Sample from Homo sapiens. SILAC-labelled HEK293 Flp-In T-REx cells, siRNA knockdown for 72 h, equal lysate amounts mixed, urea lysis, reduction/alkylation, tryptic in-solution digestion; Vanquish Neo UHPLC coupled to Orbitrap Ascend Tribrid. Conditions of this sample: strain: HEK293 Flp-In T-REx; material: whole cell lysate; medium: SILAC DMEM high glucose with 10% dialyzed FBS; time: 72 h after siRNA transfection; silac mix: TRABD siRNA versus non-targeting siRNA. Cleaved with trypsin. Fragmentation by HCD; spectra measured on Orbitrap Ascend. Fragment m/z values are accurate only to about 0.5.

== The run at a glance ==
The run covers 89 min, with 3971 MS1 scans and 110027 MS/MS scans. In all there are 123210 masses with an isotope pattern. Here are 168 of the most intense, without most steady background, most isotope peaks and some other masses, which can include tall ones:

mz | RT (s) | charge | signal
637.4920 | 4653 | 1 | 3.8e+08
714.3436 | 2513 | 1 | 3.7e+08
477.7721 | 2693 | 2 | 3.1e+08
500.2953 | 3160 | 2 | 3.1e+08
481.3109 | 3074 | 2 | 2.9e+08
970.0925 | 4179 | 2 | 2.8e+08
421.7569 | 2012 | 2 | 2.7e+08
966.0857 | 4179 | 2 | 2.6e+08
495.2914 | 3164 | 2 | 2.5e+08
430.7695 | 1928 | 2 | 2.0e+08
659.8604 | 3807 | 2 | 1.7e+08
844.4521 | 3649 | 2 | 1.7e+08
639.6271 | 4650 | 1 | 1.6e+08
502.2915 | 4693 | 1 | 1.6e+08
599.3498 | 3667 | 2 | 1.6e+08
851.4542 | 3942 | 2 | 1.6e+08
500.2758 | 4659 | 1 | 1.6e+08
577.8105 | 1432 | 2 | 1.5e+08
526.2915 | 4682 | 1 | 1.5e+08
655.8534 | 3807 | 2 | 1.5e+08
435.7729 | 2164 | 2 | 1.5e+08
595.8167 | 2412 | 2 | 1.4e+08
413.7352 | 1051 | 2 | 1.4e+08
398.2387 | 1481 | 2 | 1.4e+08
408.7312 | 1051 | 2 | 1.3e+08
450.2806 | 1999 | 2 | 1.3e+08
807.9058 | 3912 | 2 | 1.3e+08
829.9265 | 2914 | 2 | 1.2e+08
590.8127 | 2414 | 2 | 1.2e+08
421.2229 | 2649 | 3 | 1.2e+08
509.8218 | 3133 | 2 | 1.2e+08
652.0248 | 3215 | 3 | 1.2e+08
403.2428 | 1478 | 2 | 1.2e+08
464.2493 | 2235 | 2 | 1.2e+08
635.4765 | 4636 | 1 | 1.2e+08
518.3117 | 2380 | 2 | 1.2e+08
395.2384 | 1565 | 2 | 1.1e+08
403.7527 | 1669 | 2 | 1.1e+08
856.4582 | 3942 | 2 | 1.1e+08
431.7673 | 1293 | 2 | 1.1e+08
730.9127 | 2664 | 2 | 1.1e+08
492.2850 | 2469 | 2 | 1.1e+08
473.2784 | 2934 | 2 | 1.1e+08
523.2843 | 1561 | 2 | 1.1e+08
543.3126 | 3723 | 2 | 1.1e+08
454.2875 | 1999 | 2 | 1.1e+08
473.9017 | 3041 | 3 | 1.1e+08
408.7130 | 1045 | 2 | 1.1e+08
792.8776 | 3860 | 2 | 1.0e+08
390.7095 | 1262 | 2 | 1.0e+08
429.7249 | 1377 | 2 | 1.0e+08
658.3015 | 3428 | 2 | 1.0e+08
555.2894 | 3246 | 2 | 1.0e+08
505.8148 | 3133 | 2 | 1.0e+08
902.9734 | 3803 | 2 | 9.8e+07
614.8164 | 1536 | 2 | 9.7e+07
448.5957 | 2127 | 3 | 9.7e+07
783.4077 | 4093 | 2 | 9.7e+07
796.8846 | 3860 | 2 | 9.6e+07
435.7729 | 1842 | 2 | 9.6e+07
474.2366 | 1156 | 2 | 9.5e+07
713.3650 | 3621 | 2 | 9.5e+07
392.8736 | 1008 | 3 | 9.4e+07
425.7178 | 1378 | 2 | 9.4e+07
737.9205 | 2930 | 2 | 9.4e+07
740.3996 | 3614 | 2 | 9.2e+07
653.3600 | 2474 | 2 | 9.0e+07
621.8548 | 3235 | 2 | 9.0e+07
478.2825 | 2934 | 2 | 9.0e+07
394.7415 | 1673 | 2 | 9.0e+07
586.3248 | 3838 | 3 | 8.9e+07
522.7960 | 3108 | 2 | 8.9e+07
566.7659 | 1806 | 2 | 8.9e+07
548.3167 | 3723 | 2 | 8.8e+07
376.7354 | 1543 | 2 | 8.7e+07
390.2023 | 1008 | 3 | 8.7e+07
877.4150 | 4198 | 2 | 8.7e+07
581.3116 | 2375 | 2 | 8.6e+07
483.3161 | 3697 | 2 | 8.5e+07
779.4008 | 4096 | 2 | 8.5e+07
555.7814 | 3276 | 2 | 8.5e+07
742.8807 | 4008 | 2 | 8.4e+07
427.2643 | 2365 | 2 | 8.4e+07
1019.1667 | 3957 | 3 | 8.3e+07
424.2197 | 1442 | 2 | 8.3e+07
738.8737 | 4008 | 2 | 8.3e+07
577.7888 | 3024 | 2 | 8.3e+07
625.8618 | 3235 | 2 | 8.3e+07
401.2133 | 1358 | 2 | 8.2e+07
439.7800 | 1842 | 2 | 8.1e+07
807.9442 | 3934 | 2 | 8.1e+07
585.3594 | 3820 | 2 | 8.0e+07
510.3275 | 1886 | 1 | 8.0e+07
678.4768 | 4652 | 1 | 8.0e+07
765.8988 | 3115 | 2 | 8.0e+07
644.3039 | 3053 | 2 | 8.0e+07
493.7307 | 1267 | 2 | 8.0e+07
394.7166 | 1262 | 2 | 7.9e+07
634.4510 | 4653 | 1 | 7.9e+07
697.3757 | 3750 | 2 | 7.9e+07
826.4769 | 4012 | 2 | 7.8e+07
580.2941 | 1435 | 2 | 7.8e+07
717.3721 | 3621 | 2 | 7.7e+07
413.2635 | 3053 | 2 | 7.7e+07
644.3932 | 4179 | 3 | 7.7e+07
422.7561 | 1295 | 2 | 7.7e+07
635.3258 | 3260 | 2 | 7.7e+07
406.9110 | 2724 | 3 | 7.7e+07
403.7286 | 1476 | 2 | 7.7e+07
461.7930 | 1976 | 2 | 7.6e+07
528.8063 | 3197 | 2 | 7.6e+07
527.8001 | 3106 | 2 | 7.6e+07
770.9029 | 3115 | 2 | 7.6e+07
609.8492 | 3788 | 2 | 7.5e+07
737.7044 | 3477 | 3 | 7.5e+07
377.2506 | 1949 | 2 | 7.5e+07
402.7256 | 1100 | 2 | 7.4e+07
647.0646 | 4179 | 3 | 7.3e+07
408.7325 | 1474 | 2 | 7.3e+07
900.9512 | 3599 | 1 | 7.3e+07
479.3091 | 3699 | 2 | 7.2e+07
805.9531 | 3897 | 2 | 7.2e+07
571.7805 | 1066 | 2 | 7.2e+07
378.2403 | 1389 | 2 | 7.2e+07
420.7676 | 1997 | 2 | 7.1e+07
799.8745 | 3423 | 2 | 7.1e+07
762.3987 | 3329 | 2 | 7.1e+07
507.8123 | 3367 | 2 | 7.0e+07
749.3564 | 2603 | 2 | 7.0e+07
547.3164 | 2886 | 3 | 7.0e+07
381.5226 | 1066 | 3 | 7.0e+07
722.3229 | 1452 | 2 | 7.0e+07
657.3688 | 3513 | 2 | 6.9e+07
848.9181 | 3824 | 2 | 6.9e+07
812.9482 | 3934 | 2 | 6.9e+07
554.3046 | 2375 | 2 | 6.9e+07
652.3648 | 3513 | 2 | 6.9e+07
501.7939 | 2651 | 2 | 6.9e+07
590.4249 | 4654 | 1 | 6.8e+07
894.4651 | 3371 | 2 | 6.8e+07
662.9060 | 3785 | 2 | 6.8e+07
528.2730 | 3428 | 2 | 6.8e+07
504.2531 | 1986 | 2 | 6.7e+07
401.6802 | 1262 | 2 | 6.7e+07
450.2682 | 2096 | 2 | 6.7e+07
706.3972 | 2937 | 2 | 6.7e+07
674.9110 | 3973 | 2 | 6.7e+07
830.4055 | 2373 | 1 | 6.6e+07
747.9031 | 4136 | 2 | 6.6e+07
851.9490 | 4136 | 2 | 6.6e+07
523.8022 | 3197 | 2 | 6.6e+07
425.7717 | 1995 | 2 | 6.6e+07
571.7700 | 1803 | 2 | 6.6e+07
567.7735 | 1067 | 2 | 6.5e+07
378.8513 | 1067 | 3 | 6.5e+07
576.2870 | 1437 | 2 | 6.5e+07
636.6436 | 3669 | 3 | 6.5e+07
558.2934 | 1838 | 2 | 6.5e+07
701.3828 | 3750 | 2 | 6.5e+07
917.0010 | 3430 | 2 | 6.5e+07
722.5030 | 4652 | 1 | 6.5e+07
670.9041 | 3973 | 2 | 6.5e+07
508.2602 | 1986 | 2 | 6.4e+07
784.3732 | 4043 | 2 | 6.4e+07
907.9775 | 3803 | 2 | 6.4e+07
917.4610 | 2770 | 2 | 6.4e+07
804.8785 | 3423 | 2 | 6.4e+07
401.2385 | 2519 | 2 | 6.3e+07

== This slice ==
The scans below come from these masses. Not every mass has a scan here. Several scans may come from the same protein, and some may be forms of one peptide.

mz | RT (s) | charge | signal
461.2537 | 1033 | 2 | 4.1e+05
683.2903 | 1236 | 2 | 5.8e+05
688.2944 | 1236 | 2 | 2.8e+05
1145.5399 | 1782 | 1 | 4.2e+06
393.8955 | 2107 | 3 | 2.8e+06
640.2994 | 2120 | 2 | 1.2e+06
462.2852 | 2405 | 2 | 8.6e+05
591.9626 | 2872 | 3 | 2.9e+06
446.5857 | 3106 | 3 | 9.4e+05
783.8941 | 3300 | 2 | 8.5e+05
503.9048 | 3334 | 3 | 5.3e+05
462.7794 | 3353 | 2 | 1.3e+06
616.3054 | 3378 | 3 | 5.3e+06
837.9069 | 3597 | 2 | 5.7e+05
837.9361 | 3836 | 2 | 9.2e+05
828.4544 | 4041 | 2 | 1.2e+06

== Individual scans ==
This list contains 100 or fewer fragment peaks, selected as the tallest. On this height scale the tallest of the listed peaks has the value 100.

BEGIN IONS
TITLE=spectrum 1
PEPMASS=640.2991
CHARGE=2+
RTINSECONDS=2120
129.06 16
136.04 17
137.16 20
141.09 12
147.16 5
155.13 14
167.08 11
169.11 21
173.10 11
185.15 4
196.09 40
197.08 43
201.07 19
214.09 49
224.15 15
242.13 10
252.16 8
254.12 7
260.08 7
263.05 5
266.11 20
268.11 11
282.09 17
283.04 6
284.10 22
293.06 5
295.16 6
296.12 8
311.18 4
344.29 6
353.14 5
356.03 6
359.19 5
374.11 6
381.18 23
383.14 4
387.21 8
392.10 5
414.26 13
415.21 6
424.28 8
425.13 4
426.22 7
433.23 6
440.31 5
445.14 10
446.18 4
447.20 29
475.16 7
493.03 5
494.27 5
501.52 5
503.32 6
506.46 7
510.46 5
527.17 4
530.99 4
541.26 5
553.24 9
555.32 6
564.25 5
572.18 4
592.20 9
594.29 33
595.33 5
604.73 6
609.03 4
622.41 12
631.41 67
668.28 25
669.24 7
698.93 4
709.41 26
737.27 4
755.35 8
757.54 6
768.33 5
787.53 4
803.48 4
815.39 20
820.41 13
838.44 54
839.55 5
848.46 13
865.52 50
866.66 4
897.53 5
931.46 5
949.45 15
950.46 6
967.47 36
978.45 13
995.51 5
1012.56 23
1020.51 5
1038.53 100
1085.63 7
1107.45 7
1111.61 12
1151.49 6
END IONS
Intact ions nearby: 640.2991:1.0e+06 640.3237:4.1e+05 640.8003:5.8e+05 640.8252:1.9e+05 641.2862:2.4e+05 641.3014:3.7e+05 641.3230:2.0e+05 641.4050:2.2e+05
Candidates:
* QIAEEDFYEK(+8) (confidence 0.99)
Source protein: DNA replication licensing factor MCM7 (MCM7, P33993)
Assignments:
1038.53,y8+
631.41,precursor-H2O++
838.44,y6+
214.09,a2+
967.47,y7+
594.29,y4+
447.20,y3+
709.41,y5+
668.28,b6-H2O+
284.10,y2+
137.16,y1-H2O+
815.39,b7-H2O+
266.11,y2-H2O+
136.04,imm Y
224.15,b2-H2O+
949.45,y7-H2O+
155.13,y1+
414.26,a4+
978.45,b8-H2O+
820.41,y6-H2O+
242.13,b2+
553.24,b5-H2O+
424.28,b4-H2O+
296.12,b3-NH3+
1107.45,b9-H2O+
295.16,b3-H2O+
1151.49,y9+
839.55,y6+ isotope
1020.51,y8-H2O+
595.33,y4+ isotope

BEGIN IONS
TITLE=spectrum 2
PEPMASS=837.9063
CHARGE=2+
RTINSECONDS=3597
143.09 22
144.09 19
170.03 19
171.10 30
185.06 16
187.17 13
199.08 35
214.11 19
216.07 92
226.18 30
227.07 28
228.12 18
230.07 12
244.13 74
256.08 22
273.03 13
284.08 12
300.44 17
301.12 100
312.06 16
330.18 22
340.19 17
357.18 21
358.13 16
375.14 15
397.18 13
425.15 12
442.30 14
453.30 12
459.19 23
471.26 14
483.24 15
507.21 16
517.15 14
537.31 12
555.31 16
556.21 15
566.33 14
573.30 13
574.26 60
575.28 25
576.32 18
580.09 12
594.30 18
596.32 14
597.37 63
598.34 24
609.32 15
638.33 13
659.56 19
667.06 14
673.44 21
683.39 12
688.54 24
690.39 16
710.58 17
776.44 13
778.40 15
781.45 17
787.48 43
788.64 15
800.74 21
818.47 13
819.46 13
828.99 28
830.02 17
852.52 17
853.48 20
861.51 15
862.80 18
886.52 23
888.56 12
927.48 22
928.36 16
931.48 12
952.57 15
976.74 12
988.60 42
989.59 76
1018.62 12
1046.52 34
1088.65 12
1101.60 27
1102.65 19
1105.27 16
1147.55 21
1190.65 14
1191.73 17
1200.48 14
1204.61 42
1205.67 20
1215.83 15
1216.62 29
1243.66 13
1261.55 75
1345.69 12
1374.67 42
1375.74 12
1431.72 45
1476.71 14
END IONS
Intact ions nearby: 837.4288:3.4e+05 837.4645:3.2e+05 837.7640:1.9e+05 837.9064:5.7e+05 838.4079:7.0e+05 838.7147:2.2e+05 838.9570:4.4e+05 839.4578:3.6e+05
Candidates:
* (cam)-WGLGGTC(cam)VNVGC(cam)IPK (confidence 0.65)
Source protein: Thioredoxin reductase 1, cytoplasmic (TXNRD1, Q16881) (or a close relative), if the peptide is right
Assignments:
301.12,b2+
216.07,a1+
1261.55,y12+
244.13,y2+ or b1+
574.26,y5+
1431.72,y14+
787.48,y7+
1374.67,y13+
1204.61,y11+
1046.52,y9+
226.18,y2-H2O+
828.99,precursor-H2O++
1101.60,b10+
575.28,y5+ isotope
886.52,y8+
673.44,y6+
1147.55,y10+
357.18,y3+
1205.67,y11+ isotope
1102.65,b10+ isotope
340.19,y3-NH3+
788.64,y7+ isotope
471.26,b4+
517.15,y4+
453.30,b4-H2O+
888.56,b8+
1375.74,y13+ isotope

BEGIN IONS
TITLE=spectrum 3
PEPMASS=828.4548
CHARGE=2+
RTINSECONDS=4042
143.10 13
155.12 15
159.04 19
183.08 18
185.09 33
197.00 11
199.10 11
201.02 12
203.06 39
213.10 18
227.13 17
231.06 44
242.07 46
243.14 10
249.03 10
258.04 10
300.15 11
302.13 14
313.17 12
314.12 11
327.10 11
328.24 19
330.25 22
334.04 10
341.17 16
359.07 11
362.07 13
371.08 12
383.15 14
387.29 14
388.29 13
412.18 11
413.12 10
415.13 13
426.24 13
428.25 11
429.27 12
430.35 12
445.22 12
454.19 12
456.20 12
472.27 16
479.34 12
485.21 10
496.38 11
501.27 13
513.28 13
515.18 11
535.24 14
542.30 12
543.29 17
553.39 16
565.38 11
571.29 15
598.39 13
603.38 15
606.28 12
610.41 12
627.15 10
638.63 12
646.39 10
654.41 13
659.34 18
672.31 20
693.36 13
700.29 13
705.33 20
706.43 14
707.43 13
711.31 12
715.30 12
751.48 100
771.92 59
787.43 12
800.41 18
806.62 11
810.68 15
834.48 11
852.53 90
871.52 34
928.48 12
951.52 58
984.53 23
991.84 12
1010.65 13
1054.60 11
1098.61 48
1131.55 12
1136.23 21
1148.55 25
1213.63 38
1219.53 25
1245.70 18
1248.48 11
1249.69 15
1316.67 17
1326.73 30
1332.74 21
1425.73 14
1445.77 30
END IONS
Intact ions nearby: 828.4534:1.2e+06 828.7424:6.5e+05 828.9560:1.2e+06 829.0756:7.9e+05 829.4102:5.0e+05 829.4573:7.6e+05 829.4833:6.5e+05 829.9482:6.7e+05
Candidates:
* VMVLDFVTPTPLGTR(+10) (confidence 0.99)
Source protein: Thioredoxin reductase 1, cytoplasmic (TXNRD1, Q16881)
Assignments:
751.48,y7+
852.53,y8+
951.52,y9+
1098.61,y10+
231.06,b2+
203.06,a2+
1213.63,y11+
185.09,y1+
1326.73,y12+
984.53,b9-H2O+
330.25,b3+
705.33,b6+
213.10,b2-H2O+
553.39,y5+
302.13,a3+
1425.73,y13+
654.41,y6+
456.20,y4+
834.48,y8-H2O+

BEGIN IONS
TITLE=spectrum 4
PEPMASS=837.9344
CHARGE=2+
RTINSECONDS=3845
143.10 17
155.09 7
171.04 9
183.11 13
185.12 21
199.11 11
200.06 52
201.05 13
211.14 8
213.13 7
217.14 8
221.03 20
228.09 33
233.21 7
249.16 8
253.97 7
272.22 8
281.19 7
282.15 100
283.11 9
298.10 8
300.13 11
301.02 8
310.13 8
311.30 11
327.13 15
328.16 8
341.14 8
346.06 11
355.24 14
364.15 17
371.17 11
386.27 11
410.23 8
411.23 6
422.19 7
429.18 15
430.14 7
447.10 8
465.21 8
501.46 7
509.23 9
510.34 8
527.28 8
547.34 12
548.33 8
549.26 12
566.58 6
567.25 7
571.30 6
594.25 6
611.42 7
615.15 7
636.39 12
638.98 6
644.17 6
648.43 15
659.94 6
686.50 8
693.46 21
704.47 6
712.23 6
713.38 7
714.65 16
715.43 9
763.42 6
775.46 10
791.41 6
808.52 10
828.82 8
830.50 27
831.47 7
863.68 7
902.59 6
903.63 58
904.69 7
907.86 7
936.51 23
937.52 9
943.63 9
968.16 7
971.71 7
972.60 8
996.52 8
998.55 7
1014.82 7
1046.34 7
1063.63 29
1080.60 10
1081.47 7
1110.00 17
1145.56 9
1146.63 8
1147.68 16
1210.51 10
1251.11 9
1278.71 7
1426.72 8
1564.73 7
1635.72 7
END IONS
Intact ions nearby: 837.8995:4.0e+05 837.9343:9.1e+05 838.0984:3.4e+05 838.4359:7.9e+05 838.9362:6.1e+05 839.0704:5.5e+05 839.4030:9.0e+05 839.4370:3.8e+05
Candidates:
* TFDTFC(cam)PLGPALVTK(+8) (confidence 0.98)
Source protein: Oxaloacetate tautomerase FAHD2B, mitochondrial (FAHD2B, Q6P2I3) (or a close relative)
Assignments:
903.63,y9+
1063.63,y10+
693.46,y7+
221.03,a2+
364.15,b3+
355.24,y3+
636.39,y6+
346.06,b3-H2O+
828.82,precursor-H2O++
465.21,b4+
1426.72,y13+
249.16,b2+
155.09,y1+
904.69,y9+ isotope
594.25,b5-H2O+

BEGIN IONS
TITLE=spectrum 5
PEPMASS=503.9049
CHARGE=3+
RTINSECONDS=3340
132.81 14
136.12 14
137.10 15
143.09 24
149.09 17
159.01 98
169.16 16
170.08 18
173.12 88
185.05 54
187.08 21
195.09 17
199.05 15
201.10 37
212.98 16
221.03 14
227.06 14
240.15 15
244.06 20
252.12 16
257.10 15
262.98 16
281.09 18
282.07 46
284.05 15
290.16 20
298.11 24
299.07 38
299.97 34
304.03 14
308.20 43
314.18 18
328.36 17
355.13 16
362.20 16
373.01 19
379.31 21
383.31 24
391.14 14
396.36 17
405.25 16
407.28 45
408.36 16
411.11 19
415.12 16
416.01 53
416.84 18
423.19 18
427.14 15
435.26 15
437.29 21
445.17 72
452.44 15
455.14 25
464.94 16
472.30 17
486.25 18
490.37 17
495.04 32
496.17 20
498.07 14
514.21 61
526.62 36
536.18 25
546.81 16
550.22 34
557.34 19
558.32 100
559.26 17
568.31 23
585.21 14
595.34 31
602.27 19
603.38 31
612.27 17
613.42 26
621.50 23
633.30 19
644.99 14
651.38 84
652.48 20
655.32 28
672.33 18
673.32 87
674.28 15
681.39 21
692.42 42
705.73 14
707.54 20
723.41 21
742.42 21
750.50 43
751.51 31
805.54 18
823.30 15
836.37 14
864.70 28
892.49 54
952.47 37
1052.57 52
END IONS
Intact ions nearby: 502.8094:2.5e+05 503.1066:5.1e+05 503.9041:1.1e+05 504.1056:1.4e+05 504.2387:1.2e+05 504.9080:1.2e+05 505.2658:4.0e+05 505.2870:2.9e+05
Candidates:
* HGIVEDWDLMER(+10) (confidence 0.99)
Source protein: Actin-related protein 3 (ACTR3, P61158)
Assignments:
558.32,y4+
159.01,imm W
673.32,y5+
651.38,b6+
445.17,y3+
185.05,y1+
407.28,b4+
308.20,b3+
952.47,b8+
655.32,y5-H2O+
379.31,a4+
652.48,b6+ isotope
290.16,b3-H2O+
602.27,y9++
633.30,b6-H2O+
314.18,y2+
559.26,y4+ isotope
195.09,b2+
408.36,b4+ isotope
674.28,y5+ isotope

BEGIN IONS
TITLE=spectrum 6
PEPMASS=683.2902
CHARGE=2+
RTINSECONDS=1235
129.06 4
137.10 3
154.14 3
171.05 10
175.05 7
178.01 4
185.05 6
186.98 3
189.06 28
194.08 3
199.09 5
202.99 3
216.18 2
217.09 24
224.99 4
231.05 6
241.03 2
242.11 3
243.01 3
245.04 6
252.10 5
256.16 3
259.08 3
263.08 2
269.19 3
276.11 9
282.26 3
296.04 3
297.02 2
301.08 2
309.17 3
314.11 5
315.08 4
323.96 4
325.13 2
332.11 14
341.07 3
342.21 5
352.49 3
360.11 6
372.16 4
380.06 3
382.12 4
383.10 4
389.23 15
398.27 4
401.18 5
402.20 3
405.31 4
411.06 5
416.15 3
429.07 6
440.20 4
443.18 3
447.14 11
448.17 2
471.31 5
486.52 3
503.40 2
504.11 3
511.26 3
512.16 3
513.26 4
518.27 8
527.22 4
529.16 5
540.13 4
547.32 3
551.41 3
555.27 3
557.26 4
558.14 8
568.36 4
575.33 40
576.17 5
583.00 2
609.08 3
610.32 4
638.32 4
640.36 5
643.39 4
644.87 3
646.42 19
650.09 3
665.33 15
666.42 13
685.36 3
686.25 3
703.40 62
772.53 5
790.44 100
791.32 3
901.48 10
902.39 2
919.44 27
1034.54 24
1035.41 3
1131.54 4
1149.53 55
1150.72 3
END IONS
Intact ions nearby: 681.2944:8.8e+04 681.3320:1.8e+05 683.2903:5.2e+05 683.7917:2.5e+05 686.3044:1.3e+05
Candidates:
* SEDDESGAGELTR (confidence 0.99)
Source protein: DNA replication licensing factor MCM7 (MCM7, P33993)
Assignments:
790.44,y8+
703.40,y7+
1149.53,y11+
575.33,y5+
189.06,a2+
919.44,y9+
217.09,b2+
1034.54,y10+
646.42,y6+
389.23,y3+
332.11,b3+
447.14,b4+
901.48,y9-H2O+
276.11,y2+
518.27,y4+
558.14,b5-H2O+
175.05,y1+
429.07,b4-H2O+
314.11,b3-H2O+
199.09,b2-H2O+
1131.54,y11-H2O+
685.36,y7-H2O+
791.32,b8+
1035.41,y10+ isotope
1150.72,y11+ isotope
448.17,b4+ isotope

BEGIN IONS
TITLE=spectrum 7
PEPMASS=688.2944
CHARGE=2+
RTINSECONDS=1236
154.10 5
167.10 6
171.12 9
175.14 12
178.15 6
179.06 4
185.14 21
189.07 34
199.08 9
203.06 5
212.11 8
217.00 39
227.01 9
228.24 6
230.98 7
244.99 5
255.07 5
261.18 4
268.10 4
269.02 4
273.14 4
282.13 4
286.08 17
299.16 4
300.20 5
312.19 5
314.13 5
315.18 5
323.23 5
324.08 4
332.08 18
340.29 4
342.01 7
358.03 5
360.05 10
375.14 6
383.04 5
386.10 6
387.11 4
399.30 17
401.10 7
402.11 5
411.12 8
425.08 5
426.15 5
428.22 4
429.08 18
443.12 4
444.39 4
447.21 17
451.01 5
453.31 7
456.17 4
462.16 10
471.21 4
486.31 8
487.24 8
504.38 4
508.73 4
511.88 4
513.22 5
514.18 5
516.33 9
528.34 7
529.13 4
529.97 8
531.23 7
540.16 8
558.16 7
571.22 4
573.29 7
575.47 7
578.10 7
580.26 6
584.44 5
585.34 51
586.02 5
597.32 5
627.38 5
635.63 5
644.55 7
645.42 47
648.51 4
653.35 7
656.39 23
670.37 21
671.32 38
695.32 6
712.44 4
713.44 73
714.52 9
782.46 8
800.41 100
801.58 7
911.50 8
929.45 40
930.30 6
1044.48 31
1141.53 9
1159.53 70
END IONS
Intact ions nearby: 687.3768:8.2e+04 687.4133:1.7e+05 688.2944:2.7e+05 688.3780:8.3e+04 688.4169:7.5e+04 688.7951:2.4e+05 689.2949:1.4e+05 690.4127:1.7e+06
Relative to scan 6, the neutral mass is about 10.01 Da heavier. Shared peaks include scan 6's b2+, b3+ and b4+. Shifted by that mass: scan 6's y1+ to 185.14, y2+ to 286.08, y3+ to 399.30, y4+ to 528.34, y5+ to 585.34.
Candidates:
* SEDDESGAGELTR(+10) (confidence 0.99)
Source protein: DNA replication licensing factor MCM7 (MCM7, P33993)
Assignments:
800.41,y8+
713.44,y7+
1159.53,y11+
585.34,y5+
929.45,y9+
217.00,b2+
189.07,a2+
1044.48,y10+
656.39,y6+
185.14,y1+
332.08,b3+
429.08,b4-H2O+
447.21,b4+
286.08,y2+
399.30,y3+
714.52,y7+ isotope
1141.53,y11-H2O+
199.08,b2-H2O+
782.46,y8-H2O+
911.50,y9-H2O+
558.16,b5-H2O+
528.34,y4+
801.58,y8+ isotope
930.30,y9+ isotope
167.10,y1-H2O+
695.32,y7-H2O+
314.13,b3-H2O+

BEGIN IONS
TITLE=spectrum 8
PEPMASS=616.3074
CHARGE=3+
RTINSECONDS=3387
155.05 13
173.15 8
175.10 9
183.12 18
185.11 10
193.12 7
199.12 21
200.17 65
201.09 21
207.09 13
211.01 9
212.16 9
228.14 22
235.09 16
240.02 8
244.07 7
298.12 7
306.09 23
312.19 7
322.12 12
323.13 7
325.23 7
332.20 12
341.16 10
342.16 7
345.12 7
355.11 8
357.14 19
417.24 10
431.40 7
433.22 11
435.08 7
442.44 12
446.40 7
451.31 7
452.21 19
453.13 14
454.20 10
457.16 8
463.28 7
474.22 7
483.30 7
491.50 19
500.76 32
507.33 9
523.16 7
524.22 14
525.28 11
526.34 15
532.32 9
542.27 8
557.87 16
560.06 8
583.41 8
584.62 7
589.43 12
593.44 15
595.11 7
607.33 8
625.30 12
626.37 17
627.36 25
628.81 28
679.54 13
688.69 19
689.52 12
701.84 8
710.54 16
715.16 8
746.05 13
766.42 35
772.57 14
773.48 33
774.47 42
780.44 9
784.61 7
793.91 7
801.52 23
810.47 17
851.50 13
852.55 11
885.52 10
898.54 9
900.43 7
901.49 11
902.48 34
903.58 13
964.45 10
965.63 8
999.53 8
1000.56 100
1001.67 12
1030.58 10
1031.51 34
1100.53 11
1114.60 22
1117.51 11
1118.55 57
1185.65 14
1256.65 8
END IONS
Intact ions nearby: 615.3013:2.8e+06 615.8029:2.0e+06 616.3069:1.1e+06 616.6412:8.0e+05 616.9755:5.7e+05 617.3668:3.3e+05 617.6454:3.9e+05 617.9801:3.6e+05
Candidates:
* NLEAYAANPHSFVFTR(+10) (confidence 0.99)
Source protein: Suppressor of SWI4 1 homolog (PPAN, Q9NQ55)
Assignments:
1000.56,y8+
200.17,a2+
766.42,y6+
500.76,y8++
628.81,y11++
228.14,b2+
1114.60,y9+
452.21,y7++
357.14,b3+
810.47,y14++
710.54,y12++
557.87,y9++
593.44,y10++
1185.65,y10+
772.57,b14-H2O++
746.05,y13++
1001.67,y8+ isotope
433.22,y3+
185.11,y1+
532.32,y4+
1256.65,y11+

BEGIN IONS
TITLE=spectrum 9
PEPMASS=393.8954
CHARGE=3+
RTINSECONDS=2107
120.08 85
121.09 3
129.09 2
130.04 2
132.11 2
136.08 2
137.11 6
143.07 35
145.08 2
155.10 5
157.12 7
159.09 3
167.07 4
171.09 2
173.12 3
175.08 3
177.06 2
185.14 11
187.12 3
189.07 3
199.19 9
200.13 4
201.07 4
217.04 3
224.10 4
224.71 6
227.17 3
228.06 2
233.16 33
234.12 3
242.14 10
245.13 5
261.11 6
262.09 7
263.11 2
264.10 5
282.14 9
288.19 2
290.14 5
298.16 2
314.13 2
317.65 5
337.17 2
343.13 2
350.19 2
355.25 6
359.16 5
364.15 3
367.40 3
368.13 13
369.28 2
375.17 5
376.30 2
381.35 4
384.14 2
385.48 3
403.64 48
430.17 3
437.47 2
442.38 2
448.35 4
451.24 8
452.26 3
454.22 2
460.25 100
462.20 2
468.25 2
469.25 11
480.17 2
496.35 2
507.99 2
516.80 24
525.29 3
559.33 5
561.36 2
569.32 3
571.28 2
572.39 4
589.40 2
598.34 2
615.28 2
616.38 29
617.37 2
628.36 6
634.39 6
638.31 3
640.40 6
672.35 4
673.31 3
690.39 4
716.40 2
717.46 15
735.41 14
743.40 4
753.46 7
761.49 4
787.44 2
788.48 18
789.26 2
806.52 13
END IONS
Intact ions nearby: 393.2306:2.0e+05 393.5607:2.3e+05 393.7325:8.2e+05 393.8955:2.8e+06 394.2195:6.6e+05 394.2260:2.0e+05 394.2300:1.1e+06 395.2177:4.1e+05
Candidates:
* FLIATGER(+10)PR(+10) (confidence 0.99)
Source protein: Thioredoxin reductase 1, cytoplasmic (TXNRD1, Q16881)
Assignments:
460.25,y8++
120.08,imm F
403.64,y7++
233.16,a2+
616.38,y5-H2O+
516.80,y9++
788.48,y7-H2O+
735.41,y6+
368.13,y6++
806.52,y7+
185.14,y1+
282.14,y2+
451.24,y8-H2O++
634.39,y5+
261.11,b2+
559.33,y4-H2O+
448.35,y3+
617.37,y5-H2O+ isotope

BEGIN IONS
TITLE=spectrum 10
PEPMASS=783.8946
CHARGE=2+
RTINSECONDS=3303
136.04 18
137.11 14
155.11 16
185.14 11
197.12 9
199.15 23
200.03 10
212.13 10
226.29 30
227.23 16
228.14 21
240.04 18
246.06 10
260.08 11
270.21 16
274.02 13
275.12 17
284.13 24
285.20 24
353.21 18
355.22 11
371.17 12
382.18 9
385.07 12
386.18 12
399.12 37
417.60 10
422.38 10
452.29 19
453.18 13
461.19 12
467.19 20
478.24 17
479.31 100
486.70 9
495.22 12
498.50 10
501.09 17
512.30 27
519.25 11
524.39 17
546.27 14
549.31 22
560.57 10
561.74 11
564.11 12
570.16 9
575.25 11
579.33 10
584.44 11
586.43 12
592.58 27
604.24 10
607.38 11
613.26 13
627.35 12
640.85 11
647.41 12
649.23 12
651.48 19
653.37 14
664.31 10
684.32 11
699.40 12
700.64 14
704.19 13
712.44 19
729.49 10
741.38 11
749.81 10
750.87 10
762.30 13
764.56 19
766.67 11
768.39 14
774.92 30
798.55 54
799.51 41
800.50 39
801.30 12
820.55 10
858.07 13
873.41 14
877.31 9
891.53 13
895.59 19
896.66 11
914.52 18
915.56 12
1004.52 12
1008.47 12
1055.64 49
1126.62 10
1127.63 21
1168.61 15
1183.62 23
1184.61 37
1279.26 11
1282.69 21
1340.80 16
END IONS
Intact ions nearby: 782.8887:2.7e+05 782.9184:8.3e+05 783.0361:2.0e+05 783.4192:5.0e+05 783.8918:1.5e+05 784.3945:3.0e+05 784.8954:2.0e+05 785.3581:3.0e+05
Candidates:
* GNINIC(cam)LMGDPGVAK(+8) (confidence 0.99)
Source protein: DNA replication licensing factor MCM7 (MCM7, P33993)
Assignments:
479.31,y5+
1055.64,y10+
399.12,b4+
226.29,y2+
774.92,precursor-H2O++
512.30,b5+
1282.69,y12+
895.59,y9+
651.48,y7+
155.11,y1+ or b2-NH3+
1168.61,y11+
768.39,b7-NH3+
495.22,b5-NH3+
371.17,a4+
896.66,y9+ isotope
382.18,b4-NH3+ or y4+

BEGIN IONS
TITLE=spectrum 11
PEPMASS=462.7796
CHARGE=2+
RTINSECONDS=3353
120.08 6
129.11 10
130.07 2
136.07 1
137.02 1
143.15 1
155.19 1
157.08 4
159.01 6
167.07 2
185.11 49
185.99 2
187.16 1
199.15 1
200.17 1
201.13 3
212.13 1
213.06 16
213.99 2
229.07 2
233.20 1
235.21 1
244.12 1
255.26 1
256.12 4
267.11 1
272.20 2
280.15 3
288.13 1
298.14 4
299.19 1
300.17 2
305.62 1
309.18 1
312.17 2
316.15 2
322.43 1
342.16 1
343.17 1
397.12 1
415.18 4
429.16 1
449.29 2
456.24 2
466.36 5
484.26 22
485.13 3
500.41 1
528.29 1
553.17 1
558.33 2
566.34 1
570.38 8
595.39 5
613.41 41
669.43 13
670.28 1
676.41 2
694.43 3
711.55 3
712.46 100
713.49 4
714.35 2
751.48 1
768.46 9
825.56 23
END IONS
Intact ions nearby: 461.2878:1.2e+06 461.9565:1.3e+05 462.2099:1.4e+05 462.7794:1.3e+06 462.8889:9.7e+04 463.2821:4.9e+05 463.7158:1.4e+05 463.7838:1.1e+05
Candidates:
* VLVEWLR(+10) (confidence 0.99)
Source protein: Protein farnesyltransferase/geranylgeranyltransferase type-1 subunit alpha (FNTA, P49354)
Assignments:
712.46,y5+
185.11,y1+ or a2+
613.41,y4+
825.56,y6+
484.26,y3+
213.06,b2+
159.01,imm W
595.39,y4-H2O+
466.36,y3-H2O+
713.49,y5+ isotope
298.14,y2+
694.43,y5-H2O+
280.15,y2-H2O+
485.13,y3+ isotope
167.07,y1-H2O+

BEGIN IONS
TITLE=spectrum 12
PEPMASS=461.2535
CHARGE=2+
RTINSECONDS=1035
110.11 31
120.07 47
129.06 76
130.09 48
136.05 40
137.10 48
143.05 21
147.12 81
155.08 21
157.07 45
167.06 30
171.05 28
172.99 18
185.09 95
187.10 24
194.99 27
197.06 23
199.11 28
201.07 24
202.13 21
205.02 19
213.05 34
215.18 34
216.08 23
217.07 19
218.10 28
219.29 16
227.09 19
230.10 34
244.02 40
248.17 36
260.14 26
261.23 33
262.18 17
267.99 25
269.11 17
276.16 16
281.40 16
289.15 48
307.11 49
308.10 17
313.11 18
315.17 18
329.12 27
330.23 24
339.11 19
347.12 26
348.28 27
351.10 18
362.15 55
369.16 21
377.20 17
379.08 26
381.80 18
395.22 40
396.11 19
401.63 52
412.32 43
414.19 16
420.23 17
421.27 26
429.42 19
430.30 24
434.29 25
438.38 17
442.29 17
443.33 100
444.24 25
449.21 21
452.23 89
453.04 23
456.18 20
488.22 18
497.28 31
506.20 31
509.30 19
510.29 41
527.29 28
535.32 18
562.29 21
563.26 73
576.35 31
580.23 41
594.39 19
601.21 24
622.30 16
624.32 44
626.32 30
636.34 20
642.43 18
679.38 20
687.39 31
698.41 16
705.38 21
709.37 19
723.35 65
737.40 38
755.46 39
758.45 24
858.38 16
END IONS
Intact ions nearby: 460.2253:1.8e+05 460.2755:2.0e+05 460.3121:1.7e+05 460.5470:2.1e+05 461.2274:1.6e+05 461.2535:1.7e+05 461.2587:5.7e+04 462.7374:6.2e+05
Candidates:
* PTTNLFTK (confidence 0.90)
Assignments:
452.23,precursor-H2O++
147.12,y1+
129.06,y1-H2O+
723.35,y6+
120.07,imm F
395.22,y3+
248.17,y2+
527.29,b5+
171.05,a2+
199.11,b2+
758.45,b7-NH3+
509.30,b5-H2O+
414.19,b4+
622.30,y5+

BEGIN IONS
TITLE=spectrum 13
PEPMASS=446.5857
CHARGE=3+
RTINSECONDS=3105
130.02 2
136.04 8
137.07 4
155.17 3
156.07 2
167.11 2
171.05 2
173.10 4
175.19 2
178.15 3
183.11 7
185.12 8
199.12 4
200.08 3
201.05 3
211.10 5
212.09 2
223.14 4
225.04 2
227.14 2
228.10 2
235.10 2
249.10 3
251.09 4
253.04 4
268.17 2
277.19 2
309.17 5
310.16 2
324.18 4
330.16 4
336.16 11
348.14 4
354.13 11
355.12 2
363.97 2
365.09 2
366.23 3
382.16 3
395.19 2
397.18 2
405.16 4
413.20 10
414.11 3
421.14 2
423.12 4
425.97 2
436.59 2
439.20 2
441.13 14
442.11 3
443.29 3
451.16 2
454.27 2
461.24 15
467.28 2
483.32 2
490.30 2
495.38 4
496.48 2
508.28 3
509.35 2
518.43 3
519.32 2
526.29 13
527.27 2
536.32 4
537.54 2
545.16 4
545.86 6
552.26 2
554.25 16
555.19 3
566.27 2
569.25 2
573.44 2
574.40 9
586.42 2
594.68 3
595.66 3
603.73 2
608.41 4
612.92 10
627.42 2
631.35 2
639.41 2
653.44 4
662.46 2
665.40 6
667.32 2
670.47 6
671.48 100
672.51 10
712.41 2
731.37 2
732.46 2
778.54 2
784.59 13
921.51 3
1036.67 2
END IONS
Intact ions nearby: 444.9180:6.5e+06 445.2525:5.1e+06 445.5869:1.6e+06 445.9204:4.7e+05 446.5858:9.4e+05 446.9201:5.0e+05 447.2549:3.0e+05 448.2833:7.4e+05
Candidates:
* LSTDHIPILYR(+10) (confidence 0.99)
Source protein: Glutamine--fructose-6-phosphate aminotransferase [isomerizing] 1 (GFPT1, Q06210)
Assignments:
671.48,y5+
554.25,b5+
461.24,y3+ or y7++
784.59,y6+
526.29,a5+
336.16,y5++
612.92,y10++
672.51,y5+ isotope
574.40,y4+
136.04,imm Y
185.12,y1+
183.11,b2-H2O+
173.10,a2+
348.14,y2+
330.16,y2-H2O+
443.29,y3-H2O+
555.19,b5+ isotope
201.05,b2+
921.51,y7+
667.32,b6+

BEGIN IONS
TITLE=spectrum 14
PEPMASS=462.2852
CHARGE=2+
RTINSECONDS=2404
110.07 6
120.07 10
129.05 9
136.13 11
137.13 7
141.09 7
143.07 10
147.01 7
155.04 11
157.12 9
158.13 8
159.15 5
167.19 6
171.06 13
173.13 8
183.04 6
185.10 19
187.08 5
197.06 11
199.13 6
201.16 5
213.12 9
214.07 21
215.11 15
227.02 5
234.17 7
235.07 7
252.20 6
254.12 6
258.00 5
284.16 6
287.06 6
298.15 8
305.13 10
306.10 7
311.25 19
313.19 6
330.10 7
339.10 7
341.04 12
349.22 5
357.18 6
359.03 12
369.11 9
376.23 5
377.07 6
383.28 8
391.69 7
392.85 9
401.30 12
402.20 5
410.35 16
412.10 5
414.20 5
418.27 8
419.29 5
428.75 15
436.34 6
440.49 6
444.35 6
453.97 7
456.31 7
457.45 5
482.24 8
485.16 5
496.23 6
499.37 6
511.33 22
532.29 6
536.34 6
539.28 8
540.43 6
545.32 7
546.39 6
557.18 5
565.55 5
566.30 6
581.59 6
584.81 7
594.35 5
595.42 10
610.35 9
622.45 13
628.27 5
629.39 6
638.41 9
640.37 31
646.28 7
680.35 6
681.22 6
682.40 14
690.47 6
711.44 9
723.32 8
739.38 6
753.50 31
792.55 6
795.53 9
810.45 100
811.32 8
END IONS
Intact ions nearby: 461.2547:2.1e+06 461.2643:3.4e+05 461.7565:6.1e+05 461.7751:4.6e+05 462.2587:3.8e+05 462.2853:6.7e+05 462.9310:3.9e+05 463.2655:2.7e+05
Candidates:
* IGLETVGVK(+8) (confidence 0.99)
Source protein: Thioredoxin reductase 1, cytoplasmic (TXNRD1, Q16881)
Assignments:
810.45,y8+
753.50,y7+
640.37,y6+
511.33,y5+
311.25,y3+
410.35,y4+
171.06,b2+
155.04,y1+
595.42,b6-H2O+
143.07,a2+
811.32,y8+ isotope
284.16,b3+
254.12,y2+
496.23,b5-H2O+

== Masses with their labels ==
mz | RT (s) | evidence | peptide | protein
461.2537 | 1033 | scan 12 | PTTNLFTK | -
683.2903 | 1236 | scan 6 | SEDDESGAGELTR | MCM7
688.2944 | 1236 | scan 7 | SEDDESGAGELTR(+10) | MCM7
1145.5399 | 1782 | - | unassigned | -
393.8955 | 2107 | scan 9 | FLIATGER(+10)PR(+10) | TXNRD1
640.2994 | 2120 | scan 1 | QIAEEDFYEK(+8) | MCM7
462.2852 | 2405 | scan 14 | IGLETVGVK(+8) | TXNRD1
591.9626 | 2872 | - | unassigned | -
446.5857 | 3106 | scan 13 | LSTDHIPILYR(+10) | GFPT1
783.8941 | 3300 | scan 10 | GNINIC(cam)LMGDPGVAK(+8) | MCM7
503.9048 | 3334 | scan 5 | HGIVEDWDLMER(+10) | ACTR3
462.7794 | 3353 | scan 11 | VLVEWLR(+10) | FNTA
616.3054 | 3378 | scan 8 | NLEAYAANPHSFVFTR(+10) | PPAN
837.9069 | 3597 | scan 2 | (cam)-WGLGGTC(cam)VNVGC(cam)IPK (uncertain) | TXNRD1 (or a close relative), if the peptide is right
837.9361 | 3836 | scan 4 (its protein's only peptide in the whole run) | TFDTFC(cam)PLGPALVTK(+8) | FAHD2B (or a close relative) (rests on one peptide)
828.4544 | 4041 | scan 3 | VMVLDFVTPTPLGTR(+10) | TXNRD1

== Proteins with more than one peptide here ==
- Scans 1, 6, 7 and 10: 3 peptides of DNA replication licensing factor MCM7 (MCM7, P33993). These scans cover residues 309-321, 326-335 and 373-387 of its 719 residues.
- Scans 3, 9 and 14: 3 peptides of Thioredoxin reductase 1, cytoplasmic (TXNRD1, Q16881). These scans cover residues 188-202, 307-316 and 450-458 of its 649 residues. Scan 2 may belong here too.